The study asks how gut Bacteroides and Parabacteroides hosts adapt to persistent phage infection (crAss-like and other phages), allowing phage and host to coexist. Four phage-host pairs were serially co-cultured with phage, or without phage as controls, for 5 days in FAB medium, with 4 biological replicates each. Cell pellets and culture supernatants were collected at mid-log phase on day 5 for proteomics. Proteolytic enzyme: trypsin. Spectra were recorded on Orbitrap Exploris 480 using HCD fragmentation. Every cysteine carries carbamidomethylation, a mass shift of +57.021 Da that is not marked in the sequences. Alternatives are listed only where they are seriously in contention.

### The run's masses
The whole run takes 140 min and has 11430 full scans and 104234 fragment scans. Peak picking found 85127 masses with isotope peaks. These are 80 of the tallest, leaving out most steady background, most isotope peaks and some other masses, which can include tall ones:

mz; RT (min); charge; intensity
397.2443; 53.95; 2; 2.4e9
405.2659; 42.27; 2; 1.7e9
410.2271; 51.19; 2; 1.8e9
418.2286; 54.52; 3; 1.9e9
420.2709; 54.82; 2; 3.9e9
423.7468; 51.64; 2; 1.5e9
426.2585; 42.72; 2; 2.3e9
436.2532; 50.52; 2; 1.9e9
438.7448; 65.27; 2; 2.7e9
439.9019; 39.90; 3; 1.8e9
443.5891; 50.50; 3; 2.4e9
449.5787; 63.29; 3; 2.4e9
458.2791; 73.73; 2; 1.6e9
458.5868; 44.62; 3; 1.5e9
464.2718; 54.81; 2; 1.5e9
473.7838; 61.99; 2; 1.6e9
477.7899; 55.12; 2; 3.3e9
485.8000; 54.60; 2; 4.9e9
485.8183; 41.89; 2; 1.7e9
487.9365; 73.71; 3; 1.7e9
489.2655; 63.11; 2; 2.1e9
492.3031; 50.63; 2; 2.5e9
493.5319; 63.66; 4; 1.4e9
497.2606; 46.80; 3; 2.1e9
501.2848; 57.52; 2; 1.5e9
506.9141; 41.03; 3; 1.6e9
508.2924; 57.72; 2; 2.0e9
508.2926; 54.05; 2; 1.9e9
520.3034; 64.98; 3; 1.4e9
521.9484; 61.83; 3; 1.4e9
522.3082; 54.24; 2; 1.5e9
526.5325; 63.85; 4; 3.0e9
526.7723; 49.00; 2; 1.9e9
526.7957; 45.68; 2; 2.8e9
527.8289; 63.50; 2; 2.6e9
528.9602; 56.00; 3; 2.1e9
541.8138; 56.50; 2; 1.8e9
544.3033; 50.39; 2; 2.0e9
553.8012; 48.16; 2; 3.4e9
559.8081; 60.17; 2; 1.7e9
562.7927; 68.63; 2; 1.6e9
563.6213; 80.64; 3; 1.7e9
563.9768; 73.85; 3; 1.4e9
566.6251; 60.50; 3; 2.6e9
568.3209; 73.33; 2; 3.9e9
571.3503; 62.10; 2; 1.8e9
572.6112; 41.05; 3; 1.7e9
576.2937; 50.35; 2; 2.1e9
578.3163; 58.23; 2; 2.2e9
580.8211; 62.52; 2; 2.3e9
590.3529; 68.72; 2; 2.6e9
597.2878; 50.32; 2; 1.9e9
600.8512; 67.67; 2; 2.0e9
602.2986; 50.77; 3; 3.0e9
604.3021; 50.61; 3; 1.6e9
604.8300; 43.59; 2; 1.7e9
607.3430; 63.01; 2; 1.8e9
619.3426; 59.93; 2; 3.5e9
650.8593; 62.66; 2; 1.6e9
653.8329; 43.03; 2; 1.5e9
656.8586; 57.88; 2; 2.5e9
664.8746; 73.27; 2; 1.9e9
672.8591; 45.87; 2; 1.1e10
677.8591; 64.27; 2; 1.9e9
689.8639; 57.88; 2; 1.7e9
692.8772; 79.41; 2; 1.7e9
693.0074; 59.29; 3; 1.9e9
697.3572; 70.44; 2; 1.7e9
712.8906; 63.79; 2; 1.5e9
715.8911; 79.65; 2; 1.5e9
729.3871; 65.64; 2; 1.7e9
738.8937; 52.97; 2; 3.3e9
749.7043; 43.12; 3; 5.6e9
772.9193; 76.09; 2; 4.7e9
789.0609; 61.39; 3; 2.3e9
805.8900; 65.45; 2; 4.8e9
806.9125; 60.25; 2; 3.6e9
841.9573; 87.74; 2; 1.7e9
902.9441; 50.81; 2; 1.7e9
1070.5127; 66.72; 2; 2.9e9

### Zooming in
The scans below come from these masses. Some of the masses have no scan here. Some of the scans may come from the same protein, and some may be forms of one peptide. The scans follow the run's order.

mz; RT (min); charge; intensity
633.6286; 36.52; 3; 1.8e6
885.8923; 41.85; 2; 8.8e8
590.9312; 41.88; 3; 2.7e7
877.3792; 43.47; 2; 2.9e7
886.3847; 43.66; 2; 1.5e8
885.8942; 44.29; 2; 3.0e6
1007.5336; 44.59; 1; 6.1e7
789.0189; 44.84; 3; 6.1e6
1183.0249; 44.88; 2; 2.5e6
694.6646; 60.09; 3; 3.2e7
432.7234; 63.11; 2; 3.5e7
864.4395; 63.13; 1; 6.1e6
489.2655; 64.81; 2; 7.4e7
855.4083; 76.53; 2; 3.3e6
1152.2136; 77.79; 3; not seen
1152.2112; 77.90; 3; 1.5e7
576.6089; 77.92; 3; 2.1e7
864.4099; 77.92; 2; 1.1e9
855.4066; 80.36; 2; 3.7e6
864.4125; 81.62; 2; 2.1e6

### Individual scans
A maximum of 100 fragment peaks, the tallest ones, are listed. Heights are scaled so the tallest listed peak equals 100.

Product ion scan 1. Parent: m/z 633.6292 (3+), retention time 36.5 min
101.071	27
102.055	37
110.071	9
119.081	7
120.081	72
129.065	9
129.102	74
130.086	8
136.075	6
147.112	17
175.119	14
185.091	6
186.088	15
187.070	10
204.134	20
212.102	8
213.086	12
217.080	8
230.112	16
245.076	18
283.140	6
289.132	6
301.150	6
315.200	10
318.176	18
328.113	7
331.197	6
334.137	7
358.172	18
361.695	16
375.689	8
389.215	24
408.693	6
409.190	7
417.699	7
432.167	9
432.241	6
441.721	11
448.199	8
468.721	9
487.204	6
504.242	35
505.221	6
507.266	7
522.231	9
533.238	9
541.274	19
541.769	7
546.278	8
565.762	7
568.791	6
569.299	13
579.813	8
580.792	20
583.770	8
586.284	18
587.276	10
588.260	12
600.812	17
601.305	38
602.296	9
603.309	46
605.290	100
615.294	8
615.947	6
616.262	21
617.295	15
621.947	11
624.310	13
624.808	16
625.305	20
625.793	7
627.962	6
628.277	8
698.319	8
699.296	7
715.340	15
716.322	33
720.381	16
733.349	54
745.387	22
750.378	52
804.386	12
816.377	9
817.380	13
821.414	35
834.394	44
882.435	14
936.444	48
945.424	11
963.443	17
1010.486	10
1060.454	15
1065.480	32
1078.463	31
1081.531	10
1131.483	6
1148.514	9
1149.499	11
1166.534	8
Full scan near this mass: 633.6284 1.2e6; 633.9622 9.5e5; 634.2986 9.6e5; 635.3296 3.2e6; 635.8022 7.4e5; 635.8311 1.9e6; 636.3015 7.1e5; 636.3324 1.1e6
Identified fragments: 147.112 y1 +K, 204.134 y2 +G, 318.176 y3 +N, 389.215 y4 +A, 504.242 y5 +D, 605.290 y6 +T, 733.349 y7 +Q, 834.394 y8 +T, 417.699 y8++, 963.443 y9 +E, 1078.463 y10 +D, 1149.499 y11 +A, 331.197 b3 +KTT, 432.241 b4 +T, 603.309 b6 +GN, 750.378 b7 +F, 375.689 b7++, 821.414 b8 +A, 936.444 b9 +D, 468.721 b9++, 1065.480 b10 +E, 533.238 b10++, 1166.534 b11 +T, 583.770 b11++, 698.319 b13++ +QT, 129.102 y1-H2O, 130.086 y1-NH3, 301.150 y3-NH3, 587.276 y6-H2O, 588.260 y6-NH3, 715.340 y7-H2O, 716.322 y7-NH3, 358.172 y7-H2O++, 816.377 y8-H2O, 817.380 y8-NH3, 408.693 y8-H2O++, 409.190 y8-NH3++, 945.424 y9-H2O, 1060.454 y10-H2O, 1131.483 y11-H2O, 586.284 b6-NH3, 804.386 b8-NH3, 1148.514 b11-H2O, 627.962 parent-NH3+++, 186.088 int AN, 187.070 int AD, 212.102 int TQ-H2O, 217.080 int TD, 230.112 int TQ, 245.076 int DE, 334.137 int FAD, 101.071 imm Q, 102.055 imm E, 120.081 imm F
Candidate sequences:
1) KTTTGNFADETQTDANGK (0.99)

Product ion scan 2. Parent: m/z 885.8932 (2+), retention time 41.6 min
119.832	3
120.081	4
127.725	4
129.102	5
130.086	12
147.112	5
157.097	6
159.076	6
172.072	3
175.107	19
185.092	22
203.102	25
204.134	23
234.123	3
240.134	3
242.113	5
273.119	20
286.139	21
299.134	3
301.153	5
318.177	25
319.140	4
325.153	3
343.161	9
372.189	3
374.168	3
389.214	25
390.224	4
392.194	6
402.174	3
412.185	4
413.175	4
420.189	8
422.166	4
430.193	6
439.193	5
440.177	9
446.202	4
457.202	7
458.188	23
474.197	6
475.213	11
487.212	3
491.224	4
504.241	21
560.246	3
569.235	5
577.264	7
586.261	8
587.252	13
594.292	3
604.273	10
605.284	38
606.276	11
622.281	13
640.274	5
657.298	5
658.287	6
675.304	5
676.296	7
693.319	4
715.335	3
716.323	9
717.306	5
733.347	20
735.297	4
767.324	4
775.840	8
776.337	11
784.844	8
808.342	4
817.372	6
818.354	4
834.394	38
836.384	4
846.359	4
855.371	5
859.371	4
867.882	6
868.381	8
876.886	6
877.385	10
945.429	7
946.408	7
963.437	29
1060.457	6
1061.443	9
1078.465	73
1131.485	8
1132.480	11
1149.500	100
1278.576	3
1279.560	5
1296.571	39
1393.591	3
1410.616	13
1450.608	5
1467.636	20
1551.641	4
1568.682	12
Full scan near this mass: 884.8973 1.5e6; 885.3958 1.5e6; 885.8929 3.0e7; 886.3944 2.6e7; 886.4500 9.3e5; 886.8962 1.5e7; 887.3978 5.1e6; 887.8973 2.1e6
Compared with scan 1, this peptide measures about 128.09 Da lighter. Shared peaks include scan 1's y4, y5, y6, y7, y8, y9, y10 and y11. Moved by the same mass: scan 1's b3 to 203.102 (b2 here), b6 to 475.213 (b5 here), b7 to 622.281 (b6 here), b8 to 693.319 (b7 here), b9 to 808.342 (b8 here).
Identified fragments: 147.112 y1 +K, 204.134 y2 +G, 318.177 y3 +N, 389.214 y4 +A, 504.241 y5 +D, 605.284 y6 +T, 733.347 y7 +Q, 834.394 y8 +T, 963.437 y9 +E, 1078.465 y10 +D, 1149.500 y11 +A, 1296.571 y12 +F, 1410.616 y13 +N, 1467.636 y14 +G, 1568.682 y15 +T, 784.844 y15++, 203.102 b2 +TT, 475.213 b5 +TGN, 622.281 b6 +F, 693.319 b7 +A, 808.342 b8 +D, 129.102 y1-H2O, 130.086 y1-NH3, 301.153 y3-NH3, 372.189 y4-NH3, 487.212 y5-NH3, 715.335 y7-H2O, 716.323 y7-NH3, 817.372 y8-NH3, 945.429 y9-H2O, 946.408 y9-NH3, 1060.457 y10-H2O, 1061.443 y10-NH3, 1131.485 y11-H2O, 1132.480 y11-NH3, 640.274 y12-NH3++, 1393.591 y13-NH3, 1450.608 y14-NH3, 1551.641 y15-NH3, 775.840 y15-H2O++, 776.337 y15-NH3++, 185.092 b2-H2O, 286.139 b3-H2O, 343.161 b4-H2O, 457.202 b5-H2O, 458.188 b5-NH3, 604.273 b6-H2O, 675.304 b7-H2O, 676.296 b7-NH3, 175.107 a2, 876.886 parent-H2O++, 877.385 parent-NH3++, 159.076 int TG, 172.072 int GN, 273.119 int TGN, 319.140 int GNF, 374.168 int TTGN, 420.189 int TGNF, 120.081 imm F
Candidate sequences:
1) TTTGNFADETQTDANGK (0.99)

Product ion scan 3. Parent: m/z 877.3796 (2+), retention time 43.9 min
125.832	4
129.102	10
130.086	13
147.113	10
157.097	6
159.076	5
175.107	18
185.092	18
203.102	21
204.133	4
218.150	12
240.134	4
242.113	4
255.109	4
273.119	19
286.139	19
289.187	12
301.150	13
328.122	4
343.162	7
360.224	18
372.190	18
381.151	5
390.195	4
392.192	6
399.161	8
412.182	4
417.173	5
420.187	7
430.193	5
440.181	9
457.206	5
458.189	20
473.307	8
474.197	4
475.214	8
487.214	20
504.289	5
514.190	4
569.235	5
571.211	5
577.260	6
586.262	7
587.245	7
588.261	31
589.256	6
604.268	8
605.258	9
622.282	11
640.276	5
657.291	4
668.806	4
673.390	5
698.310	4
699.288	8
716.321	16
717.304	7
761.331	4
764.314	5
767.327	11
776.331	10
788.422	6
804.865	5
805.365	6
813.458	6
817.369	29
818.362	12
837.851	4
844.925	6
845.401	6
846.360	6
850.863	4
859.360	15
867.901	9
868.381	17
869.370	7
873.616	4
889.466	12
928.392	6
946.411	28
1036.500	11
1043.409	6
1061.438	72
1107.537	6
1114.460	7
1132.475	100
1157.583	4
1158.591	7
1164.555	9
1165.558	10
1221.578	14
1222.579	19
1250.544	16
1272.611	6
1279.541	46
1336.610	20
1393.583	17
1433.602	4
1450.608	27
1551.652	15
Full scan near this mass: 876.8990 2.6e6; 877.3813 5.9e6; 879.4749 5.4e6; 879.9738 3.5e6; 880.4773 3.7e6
Compared with scan 2, the neutral mass is about 17.03 Da lighter. Shared peaks include scan 2's b2, b5, b6, y1 and y2. Moved by the same mass: that scan's y3 to 301.150, y4 to 372.190, y5 to 487.214, y6 to 588.261, y7 to 716.321.
Identified fragments: 147.113 y1 +K, 204.133 y2 +G, 301.150 y3 +N[-17.0265], 372.190 y4 +A, 487.214 y5 +D, 588.261 y6 +T, 716.321 y7 +Q, 817.369 y8 +T, 946.411 y9 +E, 1061.438 y10 +D, 1132.475 y11 +A, 1279.541 y12 +F, 640.276 y12++, 1393.583 y13 +N, 1450.608 y14 +G, 1551.652 y15 +T, 776.331 y15++, 203.102 b2 +TT, 475.214 b5 +TGN, 622.282 b6 +F, 129.102 y1-H2O, 130.086 y1-NH3, 698.310 y7-H2O, 699.288 y7-NH3, 928.392 y9-H2O, 1114.460 y11-H2O, 767.327 y15-H2O++, 185.092 b2-H2O, 286.139 b3-H2O, 343.162 b4-H2O, 457.206 b5-H2O, 458.189 b5-NH3, 604.268 b6-H2O, 605.258 b6-NH3, 175.107 a2, 868.381 parent-H2O++, 159.076 int TG, 255.109 int TGN-H2O, 273.119 int TGN, 420.187 int TGNF
Candidate sequences:
1) TTTGNFADETQTDAN[-17.0265]GK (0.75)
2) none of these (0.25)

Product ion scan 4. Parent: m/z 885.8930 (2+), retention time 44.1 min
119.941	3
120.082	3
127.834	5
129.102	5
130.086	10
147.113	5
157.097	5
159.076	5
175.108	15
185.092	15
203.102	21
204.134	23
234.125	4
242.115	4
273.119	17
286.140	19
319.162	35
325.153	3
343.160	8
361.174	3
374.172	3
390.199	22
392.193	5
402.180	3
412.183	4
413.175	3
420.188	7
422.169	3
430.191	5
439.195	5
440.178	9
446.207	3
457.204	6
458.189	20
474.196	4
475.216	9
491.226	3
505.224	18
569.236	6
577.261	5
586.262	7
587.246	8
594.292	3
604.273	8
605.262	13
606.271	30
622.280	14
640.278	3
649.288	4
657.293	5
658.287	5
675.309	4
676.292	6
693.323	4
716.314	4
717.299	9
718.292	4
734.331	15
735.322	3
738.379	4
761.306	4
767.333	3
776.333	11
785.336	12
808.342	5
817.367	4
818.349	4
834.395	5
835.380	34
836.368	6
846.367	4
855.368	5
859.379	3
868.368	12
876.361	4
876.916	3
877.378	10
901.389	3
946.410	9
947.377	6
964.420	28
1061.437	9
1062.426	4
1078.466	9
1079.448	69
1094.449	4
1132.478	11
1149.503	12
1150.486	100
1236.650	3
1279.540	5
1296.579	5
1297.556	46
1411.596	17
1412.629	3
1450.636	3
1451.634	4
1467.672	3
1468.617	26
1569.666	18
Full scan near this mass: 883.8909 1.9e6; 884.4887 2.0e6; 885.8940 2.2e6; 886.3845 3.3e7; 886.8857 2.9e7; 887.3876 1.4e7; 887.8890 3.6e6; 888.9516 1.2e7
Same precursor as scan 2, but 2 min later. The peaks in common include scan 2's b7, b8, y1, y2, y8, y10, y11 and y12.
Identified fragments: 147.113 y1 +K, 204.134 y2 +G, 834.395 y8, 1078.466 y10 +DE, 1149.503 y11 +A, 1296.579 y12 +F, 734.331 y14++ +GN, 835.380 y16++ +TT, 203.102 b2 +TT, 361.174 b4 +TG, 475.216 b5 +N, 622.280 b6 +F, 693.323 b7 +A, 808.342 b8 +D, 129.102 y1-H2O, 130.086 y1-NH3, 716.314 y7-NH3, 817.367 y8-NH3, 946.410 y9-NH3, 1061.437 y10-NH3, 1132.478 y11-NH3, 1279.540 y12-NH3, 640.278 y12-NH3++, 776.333 y15-NH3++, 185.092 b2-H2O, 286.140 b3-H2O, 343.160 b4-H2O, 457.204 b5-H2O, 458.189 b5-NH3, 604.273 b6-H2O, 605.262 b6-NH3, 675.309 b7-H2O, 676.292 b7-NH3, 175.108 a2, 594.292 a6, 877.378 parent-NH3++, 273.119 int TGN, 420.188 int TGNF, 120.082 imm F
Candidate sequences:
1) TTTGNFADETQTDANGK (0.99)

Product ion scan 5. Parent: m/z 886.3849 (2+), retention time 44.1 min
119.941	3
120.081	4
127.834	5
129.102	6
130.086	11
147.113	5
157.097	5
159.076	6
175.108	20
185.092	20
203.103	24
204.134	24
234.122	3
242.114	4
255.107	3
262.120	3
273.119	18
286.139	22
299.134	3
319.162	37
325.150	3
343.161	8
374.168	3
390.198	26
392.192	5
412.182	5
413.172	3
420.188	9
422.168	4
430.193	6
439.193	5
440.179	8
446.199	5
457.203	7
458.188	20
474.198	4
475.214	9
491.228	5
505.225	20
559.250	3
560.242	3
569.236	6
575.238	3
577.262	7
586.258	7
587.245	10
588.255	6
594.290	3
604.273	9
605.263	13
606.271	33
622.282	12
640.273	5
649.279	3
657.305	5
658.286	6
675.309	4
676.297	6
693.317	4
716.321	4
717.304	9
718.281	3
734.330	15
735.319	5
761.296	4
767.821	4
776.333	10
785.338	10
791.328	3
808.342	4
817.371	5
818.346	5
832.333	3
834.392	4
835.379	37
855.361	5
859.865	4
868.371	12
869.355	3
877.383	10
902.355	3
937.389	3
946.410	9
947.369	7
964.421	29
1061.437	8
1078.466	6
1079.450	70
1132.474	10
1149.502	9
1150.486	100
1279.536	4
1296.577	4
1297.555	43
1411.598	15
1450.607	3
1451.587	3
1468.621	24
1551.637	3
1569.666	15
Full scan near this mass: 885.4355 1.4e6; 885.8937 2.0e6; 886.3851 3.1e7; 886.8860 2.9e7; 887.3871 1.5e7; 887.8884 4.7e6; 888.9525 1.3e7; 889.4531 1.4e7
Against scan 2, the neutral mass is about 0.98 Da heavier. The peaks in common include that scan's b2, b5, b6, b7, b8, y1 and y2. Moved by the same mass: that scan's y3 to 319.162, y4 to 390.198, y5 to 505.225, y6 to 606.271, y7 to 734.330.
Identified fragments: 147.113 y1 +K, 204.134 y2 +G, 319.162 y3 +N[+0.9840], 390.198 y4 +A, 505.225 y5 +D, 606.271 y6 +T, 734.330 y7 +Q, 835.379 y8 +T, 964.421 y9 +E, 1079.450 y10 +D, 1150.486 y11 +A, 1297.555 y12 +F, 649.279 y12++, 1411.598 y13 +N, 1468.621 y14 +G, 1569.666 y15 +T, 785.338 y15++, 203.103 b2 +TT, 475.214 b5 +TGN, 622.282 b6 +F, 693.317 b7 +A, 808.342 b8 +D, 937.389 b9 +E, 129.102 y1-H2O, 130.086 y1-NH3, 716.321 y7-H2O, 717.304 y7-NH3, 817.371 y8-H2O, 818.346 y8-NH3, 946.410 y9-H2O, 474.198 y9-NH3++, 1061.437 y10-H2O, 1132.474 y11-H2O, 1279.536 y12-H2O, 640.273 y12-H2O++, 1450.607 y14-H2O, 1451.587 y14-NH3, 776.333 y15-H2O++, 185.092 b2-H2O, 286.139 b3-H2O, 343.161 b4-H2O, 457.203 b5-H2O, 458.188 b5-NH3, 604.273 b6-H2O, 675.309 b7-H2O, 676.297 b7-NH3, 791.328 b8-NH3, 175.108 a2, 594.290 a6, 877.383 parent-H2O++, 159.076 int TG, 234.122 int NF-CO, 255.107 int TGN-H2O, 262.120 int NF, 273.119 int TGN, 374.168 int TTGN, 420.188 int TGNF, 120.081 imm F
Candidate sequences:
1) TTTGNFADETQTDAN[+0.9840]GK (0.99)

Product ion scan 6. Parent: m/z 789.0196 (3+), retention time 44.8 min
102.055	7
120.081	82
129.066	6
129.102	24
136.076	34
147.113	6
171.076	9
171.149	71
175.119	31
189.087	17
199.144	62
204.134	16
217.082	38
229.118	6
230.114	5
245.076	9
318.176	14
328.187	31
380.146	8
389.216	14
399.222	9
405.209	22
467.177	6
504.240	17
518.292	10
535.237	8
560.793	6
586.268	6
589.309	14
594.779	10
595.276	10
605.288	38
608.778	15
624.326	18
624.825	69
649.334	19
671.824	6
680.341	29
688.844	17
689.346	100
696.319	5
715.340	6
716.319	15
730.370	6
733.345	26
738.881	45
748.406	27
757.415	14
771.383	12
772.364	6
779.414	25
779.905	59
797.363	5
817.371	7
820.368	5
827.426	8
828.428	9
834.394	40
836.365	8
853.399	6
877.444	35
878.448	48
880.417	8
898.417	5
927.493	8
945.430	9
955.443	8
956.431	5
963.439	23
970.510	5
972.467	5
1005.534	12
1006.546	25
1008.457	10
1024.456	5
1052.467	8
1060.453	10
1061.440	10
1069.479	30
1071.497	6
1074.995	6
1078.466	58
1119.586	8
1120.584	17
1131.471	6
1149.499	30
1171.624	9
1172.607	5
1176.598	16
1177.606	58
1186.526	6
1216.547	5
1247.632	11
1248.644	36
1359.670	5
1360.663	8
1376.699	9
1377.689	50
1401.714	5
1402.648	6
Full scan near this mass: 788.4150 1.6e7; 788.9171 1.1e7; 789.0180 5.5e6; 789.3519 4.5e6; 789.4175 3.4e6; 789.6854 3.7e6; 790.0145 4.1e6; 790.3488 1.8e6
Against scan 1, the neutral mass is about 466.17 Da heavier. Shared peaks include that scan's y4, y5, y6, y7, y8, y9, y10 and y11. Moved by the same mass, divided by the ion's charge: scan 1's b3 to 797.363 (b7 here), b4 to 898.417 (b8 here), b6 to 1069.479 (b10 here), b7 to 1216.547 (b11 here), b7++ to 608.778 (b11++ here).
Identified fragments: 147.113 y1 +K, 204.134 y2 +G, 318.176 y3 +N, 389.216 y4 +A, 504.240 y5 +D, 605.288 y6 +T, 733.345 y7 +Q, 834.394 y8 +T, 963.439 y9 +E, 1078.466 y10 +D, 1149.499 y11 +A, 1074.995 y20++, 217.082 b2 +TD, 380.146 b3 +Y, 467.177 b4 +S, 595.276 b5 +K, 696.319 b6 +T, 797.363 b7 +T, 898.417 b8 +T, 955.443 b9 +G, 1069.479 b10 +N, 535.237 b10++, 1216.547 b11 +F, 608.778 b11++, 129.102 y1-H2O, 715.340 y7-H2O, 716.319 y7-NH3, 817.371 y8-NH3, 945.430 y9-H2O, 1060.453 y10-H2O, 1061.440 y10-NH3, 189.087 a2, 102.055 imm E, 120.081 imm F, 136.076 imm Y
Candidate sequences:
1) TDYSKTTTGNFADETQTDANGK (0.99)
Apparently also in the isolation window: VVEAGNKEVMITER (2+, m/z 787.92): 175.119 y1, 199.144 b2, 328.187 b3, 399.222 b4, 405.209 y3, 518.292 y4, 649.334 y5, 748.406 y6, 827.426 b8, 877.444 y7, 1005.534 y8, 1119.586 y9, 1176.598 y10

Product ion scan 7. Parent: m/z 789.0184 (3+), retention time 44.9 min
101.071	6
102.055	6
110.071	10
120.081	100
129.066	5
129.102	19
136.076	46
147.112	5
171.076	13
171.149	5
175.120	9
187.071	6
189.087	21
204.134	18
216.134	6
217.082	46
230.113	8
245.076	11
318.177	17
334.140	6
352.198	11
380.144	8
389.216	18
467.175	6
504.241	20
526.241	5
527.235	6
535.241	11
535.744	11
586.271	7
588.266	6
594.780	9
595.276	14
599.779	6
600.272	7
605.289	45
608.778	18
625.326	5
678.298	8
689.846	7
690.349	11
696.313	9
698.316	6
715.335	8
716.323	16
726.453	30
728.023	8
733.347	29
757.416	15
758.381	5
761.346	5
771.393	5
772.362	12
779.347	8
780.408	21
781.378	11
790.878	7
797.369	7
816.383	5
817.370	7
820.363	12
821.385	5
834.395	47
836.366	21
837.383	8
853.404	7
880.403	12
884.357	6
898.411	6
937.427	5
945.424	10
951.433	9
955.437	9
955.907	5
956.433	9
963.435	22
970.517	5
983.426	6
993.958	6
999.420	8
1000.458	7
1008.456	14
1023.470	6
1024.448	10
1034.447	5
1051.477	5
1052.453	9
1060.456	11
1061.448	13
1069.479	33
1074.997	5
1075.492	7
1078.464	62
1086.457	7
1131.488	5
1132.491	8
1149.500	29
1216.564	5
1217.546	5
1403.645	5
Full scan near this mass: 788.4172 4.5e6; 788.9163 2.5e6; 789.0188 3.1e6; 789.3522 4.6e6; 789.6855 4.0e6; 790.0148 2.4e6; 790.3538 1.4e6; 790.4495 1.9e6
The same precursor as scan 6 and at about the same time. Recurring here: scan 6's y5, y6, y7, y8, y9, y10, y11 and y20++.
Identified fragments: 147.112 y1 +K, 204.134 y2 +G, 318.177 y3 +N, 389.216 y4 +A, 504.241 y5 +D, 605.289 y6 +T, 733.347 y7 +Q, 834.395 y8 +T, 963.435 y9 +E, 1078.464 y10 +D, 1149.500 y11 +A, 1074.997 y20++, 1132.491 y21++ +D, 217.082 b2 +TD, 380.144 b3 +Y, 467.175 b4 +S, 595.276 b5 +K, 696.313 b6 +T, 797.369 b7 +T, 898.411 b8 +T, 955.437 b9 +G, 1069.479 b10 +N, 535.241 b10++, 1216.564 b11 +F, 608.778 b11++, 1024.448 b19++, 129.102 y1-H2O, 588.266 y6-NH3, 715.335 y7-H2O, 716.323 y7-NH3, 816.383 y8-H2O, 817.370 y8-NH3, 945.424 y9-H2O, 1060.456 y10-H2O, 1061.448 y10-NH3, 1131.488 y11-H2O, 779.347 b7-H2O, 880.403 b8-H2O, 937.427 b9-H2O, 1051.477 b10-H2O, 1052.453 b10-NH3, 526.241 b10-H2O++, 599.779 b11-H2O++, 600.272 b11-NH3++, 189.087 a2, 187.071 int AD, 216.134 int SK, 230.113 int TQ, 245.076 int DE, 334.140 int FAD, 101.071 imm Q, 102.055 imm E, 120.081 imm F, 136.076 imm Y, 535.744 b10++ isotope, 956.433 b9 isotope, 1075.492 y20++ isotope
Candidate sequences:
1) TDYSKTTTGNFADETQTDANGK (0.99)

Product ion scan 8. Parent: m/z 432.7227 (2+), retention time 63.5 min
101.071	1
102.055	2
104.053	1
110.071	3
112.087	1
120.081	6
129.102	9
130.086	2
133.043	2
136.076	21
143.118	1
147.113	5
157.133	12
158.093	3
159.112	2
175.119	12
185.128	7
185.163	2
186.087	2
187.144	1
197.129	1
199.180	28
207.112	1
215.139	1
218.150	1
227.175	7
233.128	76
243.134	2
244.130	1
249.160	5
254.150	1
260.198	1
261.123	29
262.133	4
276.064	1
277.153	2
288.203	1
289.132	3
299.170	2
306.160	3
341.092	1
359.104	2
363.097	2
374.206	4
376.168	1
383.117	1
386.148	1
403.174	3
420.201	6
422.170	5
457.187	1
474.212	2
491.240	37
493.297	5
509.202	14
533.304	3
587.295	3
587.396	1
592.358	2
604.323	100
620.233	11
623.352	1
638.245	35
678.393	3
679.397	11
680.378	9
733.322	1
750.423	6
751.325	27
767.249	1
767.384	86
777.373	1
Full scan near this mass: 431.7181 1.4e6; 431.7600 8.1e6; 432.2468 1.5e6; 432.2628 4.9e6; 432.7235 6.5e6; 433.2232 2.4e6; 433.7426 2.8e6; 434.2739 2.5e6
Identified fragments: 175.119 y1 +R, 306.160 y2 +M, 420.201 y3 +N, 491.240 y4 +A, 604.323 y5 +L, 767.384 y6 +Y, 261.123 b2 +PY, 374.206 b3 +L, 158.093 y1-NH3, 289.132 y2-NH3, 403.174 y3-NH3, 474.212 y4-NH3, 587.295 y5-NH3, 233.128 a2, 157.133 int LA-CO, 185.128 int LA, 186.087 int AN, 249.160 int YL-CO, 277.153 int YL, 299.170 int LAN, 104.053 imm M, 112.087 imm R-NH3, 136.076 imm Y
Candidate sequences:
1) PYLANMR (0.99)

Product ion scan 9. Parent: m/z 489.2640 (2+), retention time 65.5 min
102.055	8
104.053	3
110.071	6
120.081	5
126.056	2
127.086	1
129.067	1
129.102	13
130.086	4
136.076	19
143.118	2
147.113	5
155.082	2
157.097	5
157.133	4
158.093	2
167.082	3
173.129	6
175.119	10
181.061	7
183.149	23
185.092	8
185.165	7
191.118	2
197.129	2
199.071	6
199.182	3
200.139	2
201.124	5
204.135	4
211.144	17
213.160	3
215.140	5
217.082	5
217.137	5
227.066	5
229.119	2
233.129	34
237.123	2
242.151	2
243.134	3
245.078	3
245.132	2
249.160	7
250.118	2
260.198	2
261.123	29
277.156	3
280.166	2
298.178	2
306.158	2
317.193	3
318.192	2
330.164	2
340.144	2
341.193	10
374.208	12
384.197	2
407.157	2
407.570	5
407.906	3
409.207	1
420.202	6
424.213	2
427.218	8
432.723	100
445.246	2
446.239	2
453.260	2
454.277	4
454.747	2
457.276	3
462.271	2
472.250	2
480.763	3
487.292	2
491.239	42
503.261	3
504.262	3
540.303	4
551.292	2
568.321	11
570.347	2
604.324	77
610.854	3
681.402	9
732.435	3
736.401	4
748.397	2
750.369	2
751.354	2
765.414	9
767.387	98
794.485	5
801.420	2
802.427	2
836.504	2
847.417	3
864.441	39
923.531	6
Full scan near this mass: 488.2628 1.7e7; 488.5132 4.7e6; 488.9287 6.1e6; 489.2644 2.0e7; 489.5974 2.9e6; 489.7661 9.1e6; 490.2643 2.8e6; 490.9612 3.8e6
Against scan 8, the neutral mass is about 113.08 Da heavier. Shared peaks include scan 8's y1, y2, y3, y4, y5 and y6. Moved by the same mass: that scan's b2 to 374.208 (b3 here), b3 to 487.292 (b4 here).
Identified fragments: 175.119 y1 +R, 306.158 y2 +M, 420.202 y3 +N, 491.239 y4 +A, 604.324 y5 +L, 767.387 y6 +Y, 384.197 y6++, 864.441 y7 +P, 432.723 y7++, 211.144 b2 +LP, 374.208 b3 +Y, 487.292 b4 +L, 158.093 y1-NH3, 847.417 y7-NH3, 424.213 y7-NH3++, 183.149 a2, 233.129 int PY-CO, 249.160 int YL-CO, 261.123 int PY, 277.156 int YL, 445.246 int PYLA, 104.053 imm M, 136.076 imm Y
Candidate sequences:
1) LPYLANMR (0.99)
Apparently also in the isolation window: EDPSIEIINIHGK (3+, m/z 488.93): 147.113 y1, 204.135 y2, 245.078 b2, 341.193 y3, 454.277 y4, 568.321 y5, 681.402 y6, 794.485 y7, 923.531 y8

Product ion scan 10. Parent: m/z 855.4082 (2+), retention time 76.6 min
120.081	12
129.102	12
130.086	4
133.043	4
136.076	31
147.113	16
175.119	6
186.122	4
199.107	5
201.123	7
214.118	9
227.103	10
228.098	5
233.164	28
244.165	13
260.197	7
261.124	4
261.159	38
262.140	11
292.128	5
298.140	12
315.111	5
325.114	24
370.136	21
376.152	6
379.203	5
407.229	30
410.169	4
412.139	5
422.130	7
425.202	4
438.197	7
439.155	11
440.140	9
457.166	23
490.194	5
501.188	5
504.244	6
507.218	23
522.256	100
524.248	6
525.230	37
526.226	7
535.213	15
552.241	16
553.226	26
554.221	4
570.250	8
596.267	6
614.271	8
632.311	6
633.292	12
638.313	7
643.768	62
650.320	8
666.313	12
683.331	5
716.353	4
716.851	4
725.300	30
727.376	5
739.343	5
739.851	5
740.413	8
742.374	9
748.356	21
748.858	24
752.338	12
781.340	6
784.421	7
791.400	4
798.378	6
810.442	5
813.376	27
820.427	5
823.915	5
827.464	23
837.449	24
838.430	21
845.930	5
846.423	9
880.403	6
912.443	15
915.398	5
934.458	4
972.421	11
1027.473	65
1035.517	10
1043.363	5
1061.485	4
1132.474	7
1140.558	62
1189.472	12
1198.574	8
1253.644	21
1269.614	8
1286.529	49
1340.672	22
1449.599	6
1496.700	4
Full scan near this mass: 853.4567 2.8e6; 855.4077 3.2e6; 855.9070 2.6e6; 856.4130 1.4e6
Identified fragments: 147.113 y1 +K, 262.140 y2 +D, 425.202 y3 +Y, 522.256 y4 +P, 650.320 y5 +Q, 813.376 y6 +Y, 912.443 y7 +V, 1027.473 y8 +D, 1140.558 y9 +I, 1253.644 y10 +L, 1340.672 y11 +S, 370.136 b4, 457.166 b5 +S, 570.250 b6 +L, 683.331 b7 +I, 129.102 y1-H2O, 130.086 y1-NH3, 504.244 y4-H2O, 632.311 y5-H2O, 633.292 y5-NH3, 439.155 b5-H2O, 440.140 b5-NH3, 552.241 b6-H2O, 553.226 b6-NH3, 666.313 b7-NH3, 781.340 b8-NH3, 880.403 b9-NH3, 228.098 a3, 201.123 int SL, 261.124 int PY, 292.128 int YQ, 376.152 int PYD, 136.076 imm Y
Candidate sequences:
1) SD[-18.0106]ANSLIDVYQPYDK (0.60)
2) S[-18.0106]DANSLIDVYQPYDK (0.30)

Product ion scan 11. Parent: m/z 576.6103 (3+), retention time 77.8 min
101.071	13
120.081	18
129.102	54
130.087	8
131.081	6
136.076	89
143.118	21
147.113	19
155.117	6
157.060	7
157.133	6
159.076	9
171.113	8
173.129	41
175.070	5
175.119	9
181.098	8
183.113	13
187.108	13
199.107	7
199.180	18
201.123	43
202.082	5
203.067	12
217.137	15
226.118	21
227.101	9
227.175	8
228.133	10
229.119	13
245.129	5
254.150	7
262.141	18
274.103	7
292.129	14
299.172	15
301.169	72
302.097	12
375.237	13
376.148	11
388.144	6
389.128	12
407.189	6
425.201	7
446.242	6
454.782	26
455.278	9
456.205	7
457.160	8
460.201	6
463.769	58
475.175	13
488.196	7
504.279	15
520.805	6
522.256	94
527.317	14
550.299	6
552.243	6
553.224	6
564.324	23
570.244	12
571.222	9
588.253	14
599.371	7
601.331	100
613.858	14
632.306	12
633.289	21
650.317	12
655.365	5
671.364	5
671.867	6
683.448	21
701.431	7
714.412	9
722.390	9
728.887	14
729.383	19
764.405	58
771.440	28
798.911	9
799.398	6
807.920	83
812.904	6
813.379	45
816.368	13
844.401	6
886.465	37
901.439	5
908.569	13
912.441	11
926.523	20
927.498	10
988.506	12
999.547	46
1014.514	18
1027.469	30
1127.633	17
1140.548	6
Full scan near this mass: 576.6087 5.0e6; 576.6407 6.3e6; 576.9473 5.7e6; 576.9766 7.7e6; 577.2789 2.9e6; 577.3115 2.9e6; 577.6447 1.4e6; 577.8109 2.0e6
Identified fragments: 147.113 y1 +K, 262.141 y2 +D, 425.201 y3 +Y, 522.256 y4 +P, 650.317 y5 +Q, 813.379 y6 +Y, 407.189 y6++, 912.441 y7 +V, 1027.469 y8 +D, 1140.548 y9 +I, 203.067 b2 +SD, 274.103 b3 +A, 388.144 b4 +N, 475.175 b5 +S, 588.253 b6 +L, 816.368 b8 +ID, 129.102 y1-H2O, 130.087 y1-NH3, 632.306 y5-H2O, 633.289 y5-NH3, 457.160 b5-H2O, 570.244 b6-H2O, 175.070 a2, 376.148 int PYD, 552.243 int YQPY, 101.071 imm Q, 136.076 imm Y
Candidate sequences:
1) SDANSLIDVYQPYDK (0.99)
Apparently also in the isolation window: LSADDVKLDGLPEISR (3+, m/z 576.64): 175.119 y1, 201.123 b2, 375.237 y3, 504.279 y4, 601.331 y5, 714.412 y6, 886.465 y8, 999.547 y9, 1127.633 y10

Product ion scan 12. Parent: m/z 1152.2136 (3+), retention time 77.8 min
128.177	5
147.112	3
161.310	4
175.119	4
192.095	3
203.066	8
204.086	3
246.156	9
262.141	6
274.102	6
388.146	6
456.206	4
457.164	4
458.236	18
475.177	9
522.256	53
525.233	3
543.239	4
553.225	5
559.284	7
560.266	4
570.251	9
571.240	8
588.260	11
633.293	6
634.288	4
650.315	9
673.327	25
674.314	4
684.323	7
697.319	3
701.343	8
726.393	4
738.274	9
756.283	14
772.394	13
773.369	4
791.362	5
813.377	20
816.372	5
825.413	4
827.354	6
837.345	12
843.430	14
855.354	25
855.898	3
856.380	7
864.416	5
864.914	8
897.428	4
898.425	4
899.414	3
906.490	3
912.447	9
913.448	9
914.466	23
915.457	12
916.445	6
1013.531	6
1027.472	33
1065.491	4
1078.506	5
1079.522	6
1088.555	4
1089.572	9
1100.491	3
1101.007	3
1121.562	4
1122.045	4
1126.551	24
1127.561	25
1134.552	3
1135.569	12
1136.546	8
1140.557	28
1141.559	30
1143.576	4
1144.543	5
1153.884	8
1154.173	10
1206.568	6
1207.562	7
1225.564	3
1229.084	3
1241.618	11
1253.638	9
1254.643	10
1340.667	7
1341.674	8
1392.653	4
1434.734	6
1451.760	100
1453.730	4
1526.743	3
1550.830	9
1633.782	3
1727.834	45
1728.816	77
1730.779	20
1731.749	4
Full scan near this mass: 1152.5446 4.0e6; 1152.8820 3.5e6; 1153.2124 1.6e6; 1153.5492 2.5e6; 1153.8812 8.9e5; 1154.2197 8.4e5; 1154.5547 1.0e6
Identified fragments: 147.112 y1 +K, 262.141 y2 +D, 522.256 y4 +PY, 650.315 y5 +Q, 813.377 y6 +Y, 912.447 y7 +V, 1027.472 y8 +D, 1140.557 y9 +I, 1253.638 y10 +L, 1340.667 y11 +S, 1727.834 y15, 864.416 y15++, 525.233 b8++, 1101.007 b18++, 633.293 y5-NH3, 855.898 y15-NH3++, 1144.543 b9-H2O, 898.425 b14-H2O++, 274.102 int SDA, 388.146 int SDAN, 864.914 y15++ isotope, 913.448 y7 isotope, 1141.559 y9 isotope, 1254.643 y10 isotope, 1341.674 y11 isotope
Candidate sequences:
1) FYVHYHDSICLYKSDANSLIDVYQPYDK isolated at M+1 (0.85)
2) FYVHYHDSICLYKSDAN[+0.9840]SLIDVYQPYDK (0.05)

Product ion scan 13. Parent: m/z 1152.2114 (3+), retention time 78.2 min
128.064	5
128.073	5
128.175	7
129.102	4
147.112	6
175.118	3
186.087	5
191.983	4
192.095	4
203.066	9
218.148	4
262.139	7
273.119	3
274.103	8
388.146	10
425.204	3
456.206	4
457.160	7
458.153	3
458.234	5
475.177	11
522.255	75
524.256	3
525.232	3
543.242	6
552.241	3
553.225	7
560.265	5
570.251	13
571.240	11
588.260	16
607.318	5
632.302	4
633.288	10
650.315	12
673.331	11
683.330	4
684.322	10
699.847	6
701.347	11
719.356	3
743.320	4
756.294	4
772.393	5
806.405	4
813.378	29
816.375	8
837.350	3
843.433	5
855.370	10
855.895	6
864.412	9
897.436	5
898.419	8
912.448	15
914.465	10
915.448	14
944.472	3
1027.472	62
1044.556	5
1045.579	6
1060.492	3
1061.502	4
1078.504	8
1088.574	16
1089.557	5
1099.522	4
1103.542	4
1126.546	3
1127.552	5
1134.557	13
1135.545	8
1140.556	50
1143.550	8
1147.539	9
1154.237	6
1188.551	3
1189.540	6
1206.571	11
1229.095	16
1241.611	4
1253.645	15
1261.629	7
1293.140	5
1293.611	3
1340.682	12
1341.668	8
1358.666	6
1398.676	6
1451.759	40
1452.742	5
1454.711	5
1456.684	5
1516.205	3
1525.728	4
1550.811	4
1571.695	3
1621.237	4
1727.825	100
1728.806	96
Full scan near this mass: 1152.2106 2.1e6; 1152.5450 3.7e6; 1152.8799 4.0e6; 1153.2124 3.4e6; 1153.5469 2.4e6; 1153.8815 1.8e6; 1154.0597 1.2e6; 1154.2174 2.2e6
Identified fragments: 147.112 y1 +K, 262.139 y2 +D, 425.204 y3 +Y, 522.255 y4 +P, 650.315 y5 +Q, 813.378 y6 +Y, 912.448 y7 +V, 1027.472 y8 +D, 1140.556 y9 +I, 1253.645 y10 +L, 1340.682 y11 +S, 1454.711 y12 +N, 1727.825 y15 +SDA, 864.412 y15++, 525.232 b8++, 129.102 y1-H2O, 632.302 y5-H2O, 633.288 y5-NH3, 719.356 y12-NH3++, 855.895 y15-NH3++, 898.419 b14-H2O++, 186.087 int AN, 203.066 int DS, 273.119 int ANS, 274.103 int SDA, 388.146 int SDAN
Candidate sequences:
1) FYVHYHDSICLYKSDANSLIDVYQPYDK isolated at M+1 (0.98)

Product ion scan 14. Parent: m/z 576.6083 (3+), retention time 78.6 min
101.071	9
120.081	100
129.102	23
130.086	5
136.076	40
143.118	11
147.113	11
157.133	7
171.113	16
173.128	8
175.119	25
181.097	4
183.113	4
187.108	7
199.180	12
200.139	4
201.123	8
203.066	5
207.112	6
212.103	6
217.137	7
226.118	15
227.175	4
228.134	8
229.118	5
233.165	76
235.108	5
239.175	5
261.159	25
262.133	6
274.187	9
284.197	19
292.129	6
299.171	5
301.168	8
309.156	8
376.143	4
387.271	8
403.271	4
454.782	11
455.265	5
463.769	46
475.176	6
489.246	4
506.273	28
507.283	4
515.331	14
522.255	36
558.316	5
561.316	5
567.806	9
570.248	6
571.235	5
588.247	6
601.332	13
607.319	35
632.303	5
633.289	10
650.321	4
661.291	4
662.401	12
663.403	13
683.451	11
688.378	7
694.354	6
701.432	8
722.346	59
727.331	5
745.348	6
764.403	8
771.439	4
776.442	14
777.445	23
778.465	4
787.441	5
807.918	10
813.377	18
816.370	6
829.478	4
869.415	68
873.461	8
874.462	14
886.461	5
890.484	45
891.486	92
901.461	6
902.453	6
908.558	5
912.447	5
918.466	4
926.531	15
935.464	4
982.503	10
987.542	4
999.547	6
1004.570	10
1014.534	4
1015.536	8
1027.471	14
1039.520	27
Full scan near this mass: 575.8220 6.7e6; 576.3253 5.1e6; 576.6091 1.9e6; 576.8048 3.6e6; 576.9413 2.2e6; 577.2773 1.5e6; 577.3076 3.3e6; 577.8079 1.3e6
The same precursor as scan 11. Recurring here: that scan's b2, b5, b8, y1, y4, y6, y7 and y8.
Identified fragments: 147.113 y1 +K, 522.255 y4 +PYD, 813.377 y6 +YQ, 912.447 y7 +V, 1027.471 y8 +D, 203.066 b2 +SD, 475.176 b5 +ANS, 816.370 b8 +LID, 129.102 y1-H2O, 130.086 y1-NH3, 632.303 y5-H2O, 633.289 y5-NH3, 570.248 b6-H2O, 571.235 b6-NH3, 101.071 imm Q, 136.076 imm Y
Candidate sequences:
1) SDANSLIDVYQPYDK (0.90)
Apparently also in the isolation window: FLNNFQLVR (2+, m/z 575.82): 175.119 y1, 261.159 b2, 274.187 y2, 387.271 y3, 489.246 b4, 515.331 y4, 662.401 y5, 776.442 y6, 890.484 y7

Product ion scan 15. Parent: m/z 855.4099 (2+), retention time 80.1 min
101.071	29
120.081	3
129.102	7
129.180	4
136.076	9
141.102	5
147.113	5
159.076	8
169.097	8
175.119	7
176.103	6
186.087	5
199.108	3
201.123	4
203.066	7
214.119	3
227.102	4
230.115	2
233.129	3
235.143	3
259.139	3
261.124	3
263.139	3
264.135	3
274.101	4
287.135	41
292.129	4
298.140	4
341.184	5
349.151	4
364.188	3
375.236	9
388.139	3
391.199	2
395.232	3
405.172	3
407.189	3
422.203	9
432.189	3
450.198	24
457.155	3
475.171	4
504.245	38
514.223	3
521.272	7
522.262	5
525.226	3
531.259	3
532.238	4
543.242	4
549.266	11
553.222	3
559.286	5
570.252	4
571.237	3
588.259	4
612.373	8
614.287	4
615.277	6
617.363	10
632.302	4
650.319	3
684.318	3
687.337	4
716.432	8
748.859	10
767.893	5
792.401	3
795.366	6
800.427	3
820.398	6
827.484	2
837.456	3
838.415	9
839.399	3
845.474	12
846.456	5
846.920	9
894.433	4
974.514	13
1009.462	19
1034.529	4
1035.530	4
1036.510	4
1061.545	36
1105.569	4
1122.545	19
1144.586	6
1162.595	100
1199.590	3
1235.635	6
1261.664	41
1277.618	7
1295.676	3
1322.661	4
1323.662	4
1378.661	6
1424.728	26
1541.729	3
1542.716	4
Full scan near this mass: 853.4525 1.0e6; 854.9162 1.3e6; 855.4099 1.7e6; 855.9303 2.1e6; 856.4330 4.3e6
Identified fragments: none made
Candidate sequences: none found

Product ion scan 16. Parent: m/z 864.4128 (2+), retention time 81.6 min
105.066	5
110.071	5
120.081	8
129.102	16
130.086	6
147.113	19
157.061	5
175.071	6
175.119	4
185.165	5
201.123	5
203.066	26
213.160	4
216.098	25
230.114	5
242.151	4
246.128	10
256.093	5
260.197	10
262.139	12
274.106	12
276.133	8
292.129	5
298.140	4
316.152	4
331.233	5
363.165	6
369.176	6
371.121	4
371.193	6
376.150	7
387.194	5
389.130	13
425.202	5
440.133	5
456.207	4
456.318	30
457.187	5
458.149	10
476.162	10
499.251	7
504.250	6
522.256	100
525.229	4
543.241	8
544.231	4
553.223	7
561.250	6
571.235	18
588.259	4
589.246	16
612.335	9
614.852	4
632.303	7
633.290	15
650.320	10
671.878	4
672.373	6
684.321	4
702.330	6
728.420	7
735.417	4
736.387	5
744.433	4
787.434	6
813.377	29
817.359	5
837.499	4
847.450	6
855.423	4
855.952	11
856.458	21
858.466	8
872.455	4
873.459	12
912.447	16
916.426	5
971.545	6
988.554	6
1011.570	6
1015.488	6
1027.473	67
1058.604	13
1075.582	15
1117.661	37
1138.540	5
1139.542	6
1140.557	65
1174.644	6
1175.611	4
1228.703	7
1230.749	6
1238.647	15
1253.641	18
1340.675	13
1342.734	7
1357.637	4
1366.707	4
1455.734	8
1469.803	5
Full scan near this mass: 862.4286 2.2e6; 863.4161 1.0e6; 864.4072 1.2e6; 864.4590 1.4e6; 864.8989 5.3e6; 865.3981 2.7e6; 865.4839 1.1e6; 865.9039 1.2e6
The same neutral mass as scan 11, at another charge, but 4 min later. The peaks in common include scan 11's y2, y3, y4, y5, y6, y7, y8 and y9.
Identified fragments: 147.113 y1 +K, 262.139 y2 +D, 425.202 y3 +Y, 522.256 y4 +P, 650.320 y5 +Q, 813.377 y6 +Y, 912.447 y7 +V, 1027.473 y8 +D, 1140.557 y9 +I, 1253.641 y10 +L, 1340.675 y11 +S, 203.066 b2 +SD, 274.106 b3 +A, 588.259 b6 +NSL, 129.102 y1-H2O, 130.086 y1-NH3, 504.250 y4-H2O, 632.303 y5-H2O, 633.290 y5-NH3, 256.093 b3-H2O, 371.121 b4-NH3, 458.149 b5-NH3, 571.235 b6-NH3, 684.321 b7-NH3, 175.071 a2, 201.123 int SL, 292.129 int YQ, 376.150 int PYD
Candidate sequences:
1) SDANSLIDVYQPYDK (0.99)
Apparently also in the isolation window: AGIEQLPLKDSFVAIK (2+, m/z 864.99): 242.151 b3, 260.197 y2, 331.233 y3, 371.193 b4, 499.251 b5, 612.335 b6, 1117.661 y10, 1230.749 y11, 1469.803 b14

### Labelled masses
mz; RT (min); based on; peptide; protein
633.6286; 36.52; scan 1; KTTTGNFADETQTDANGK; Cell surface protein (A0AAQ0LIL2)
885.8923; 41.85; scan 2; TTTGNFADETQTDANGK; Cell surface protein (A0AAQ0LIL2)
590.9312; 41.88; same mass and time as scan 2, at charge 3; TTTGNFADETQTDANGK; Cell surface protein (A0AAQ0LIL2)
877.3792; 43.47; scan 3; TTTGNFADETQTDAN[-17.0265]GK (uncertain); Cell surface protein (A0AAQ0LIL2), if the peptide is right
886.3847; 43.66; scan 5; TTTGNFADETQTDAN[+0.9840]GK; Cell surface protein (A0AAQ0LIL2)
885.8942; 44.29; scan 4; TTTGNFADETQTDANGK; Cell surface protein (A0AAQ0LIL2)
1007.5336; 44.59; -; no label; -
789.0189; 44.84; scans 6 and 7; TDYSKTTTGNFADETQTDANGK; Cell surface protein (A0AAQ0LIL2)
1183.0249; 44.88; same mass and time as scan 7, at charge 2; TDYSKTTTGNFADETQTDANGK; Cell surface protein (A0AAQ0LIL2)
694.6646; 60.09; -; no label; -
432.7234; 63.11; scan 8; PYLANMR; Cell surface protein (A0AAQ0LIL2)
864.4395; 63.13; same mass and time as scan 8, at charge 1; PYLANMR; Cell surface protein (A0AAQ0LIL2)
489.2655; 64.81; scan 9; LPYLANMR; Cell surface protein (A0AAQ0LIL2)
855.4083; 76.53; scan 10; SD[-18.0106]ANSLIDVYQPYDK (site uncertain); Cell surface protein (A0AAQ0LIL2)
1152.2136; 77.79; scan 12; FYVHYHDSICLYKSDANSLIDVYQPYDK isolated at M+1; Cell surface protein (A0AAQ0LIL2)
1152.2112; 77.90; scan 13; FYVHYHDSICLYKSDANSLIDVYQPYDK isolated at M+1; Cell surface protein (A0AAQ0LIL2)
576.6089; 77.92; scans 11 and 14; SDANSLIDVYQPYDK; Cell surface protein (A0AAQ0LIL2)
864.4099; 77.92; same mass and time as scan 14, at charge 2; SDANSLIDVYQPYDK; Cell surface protein (A0AAQ0LIL2)
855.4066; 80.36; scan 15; no label; -
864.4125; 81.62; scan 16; SDANSLIDVYQPYDK; Cell surface protein (A0AAQ0LIL2)

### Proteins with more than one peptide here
- Scans 1, 2, 4, 5, 6, 7, 8, 9, 10, 11, 12, 13, 14 and 16: 7 peptides of Cell surface protein (DWX27_23740, A0AAQ0LIL2, Bacteroides intestinalis). These scans cover residues 358-415 of its 1050 residues. Scan 3 may belong here too.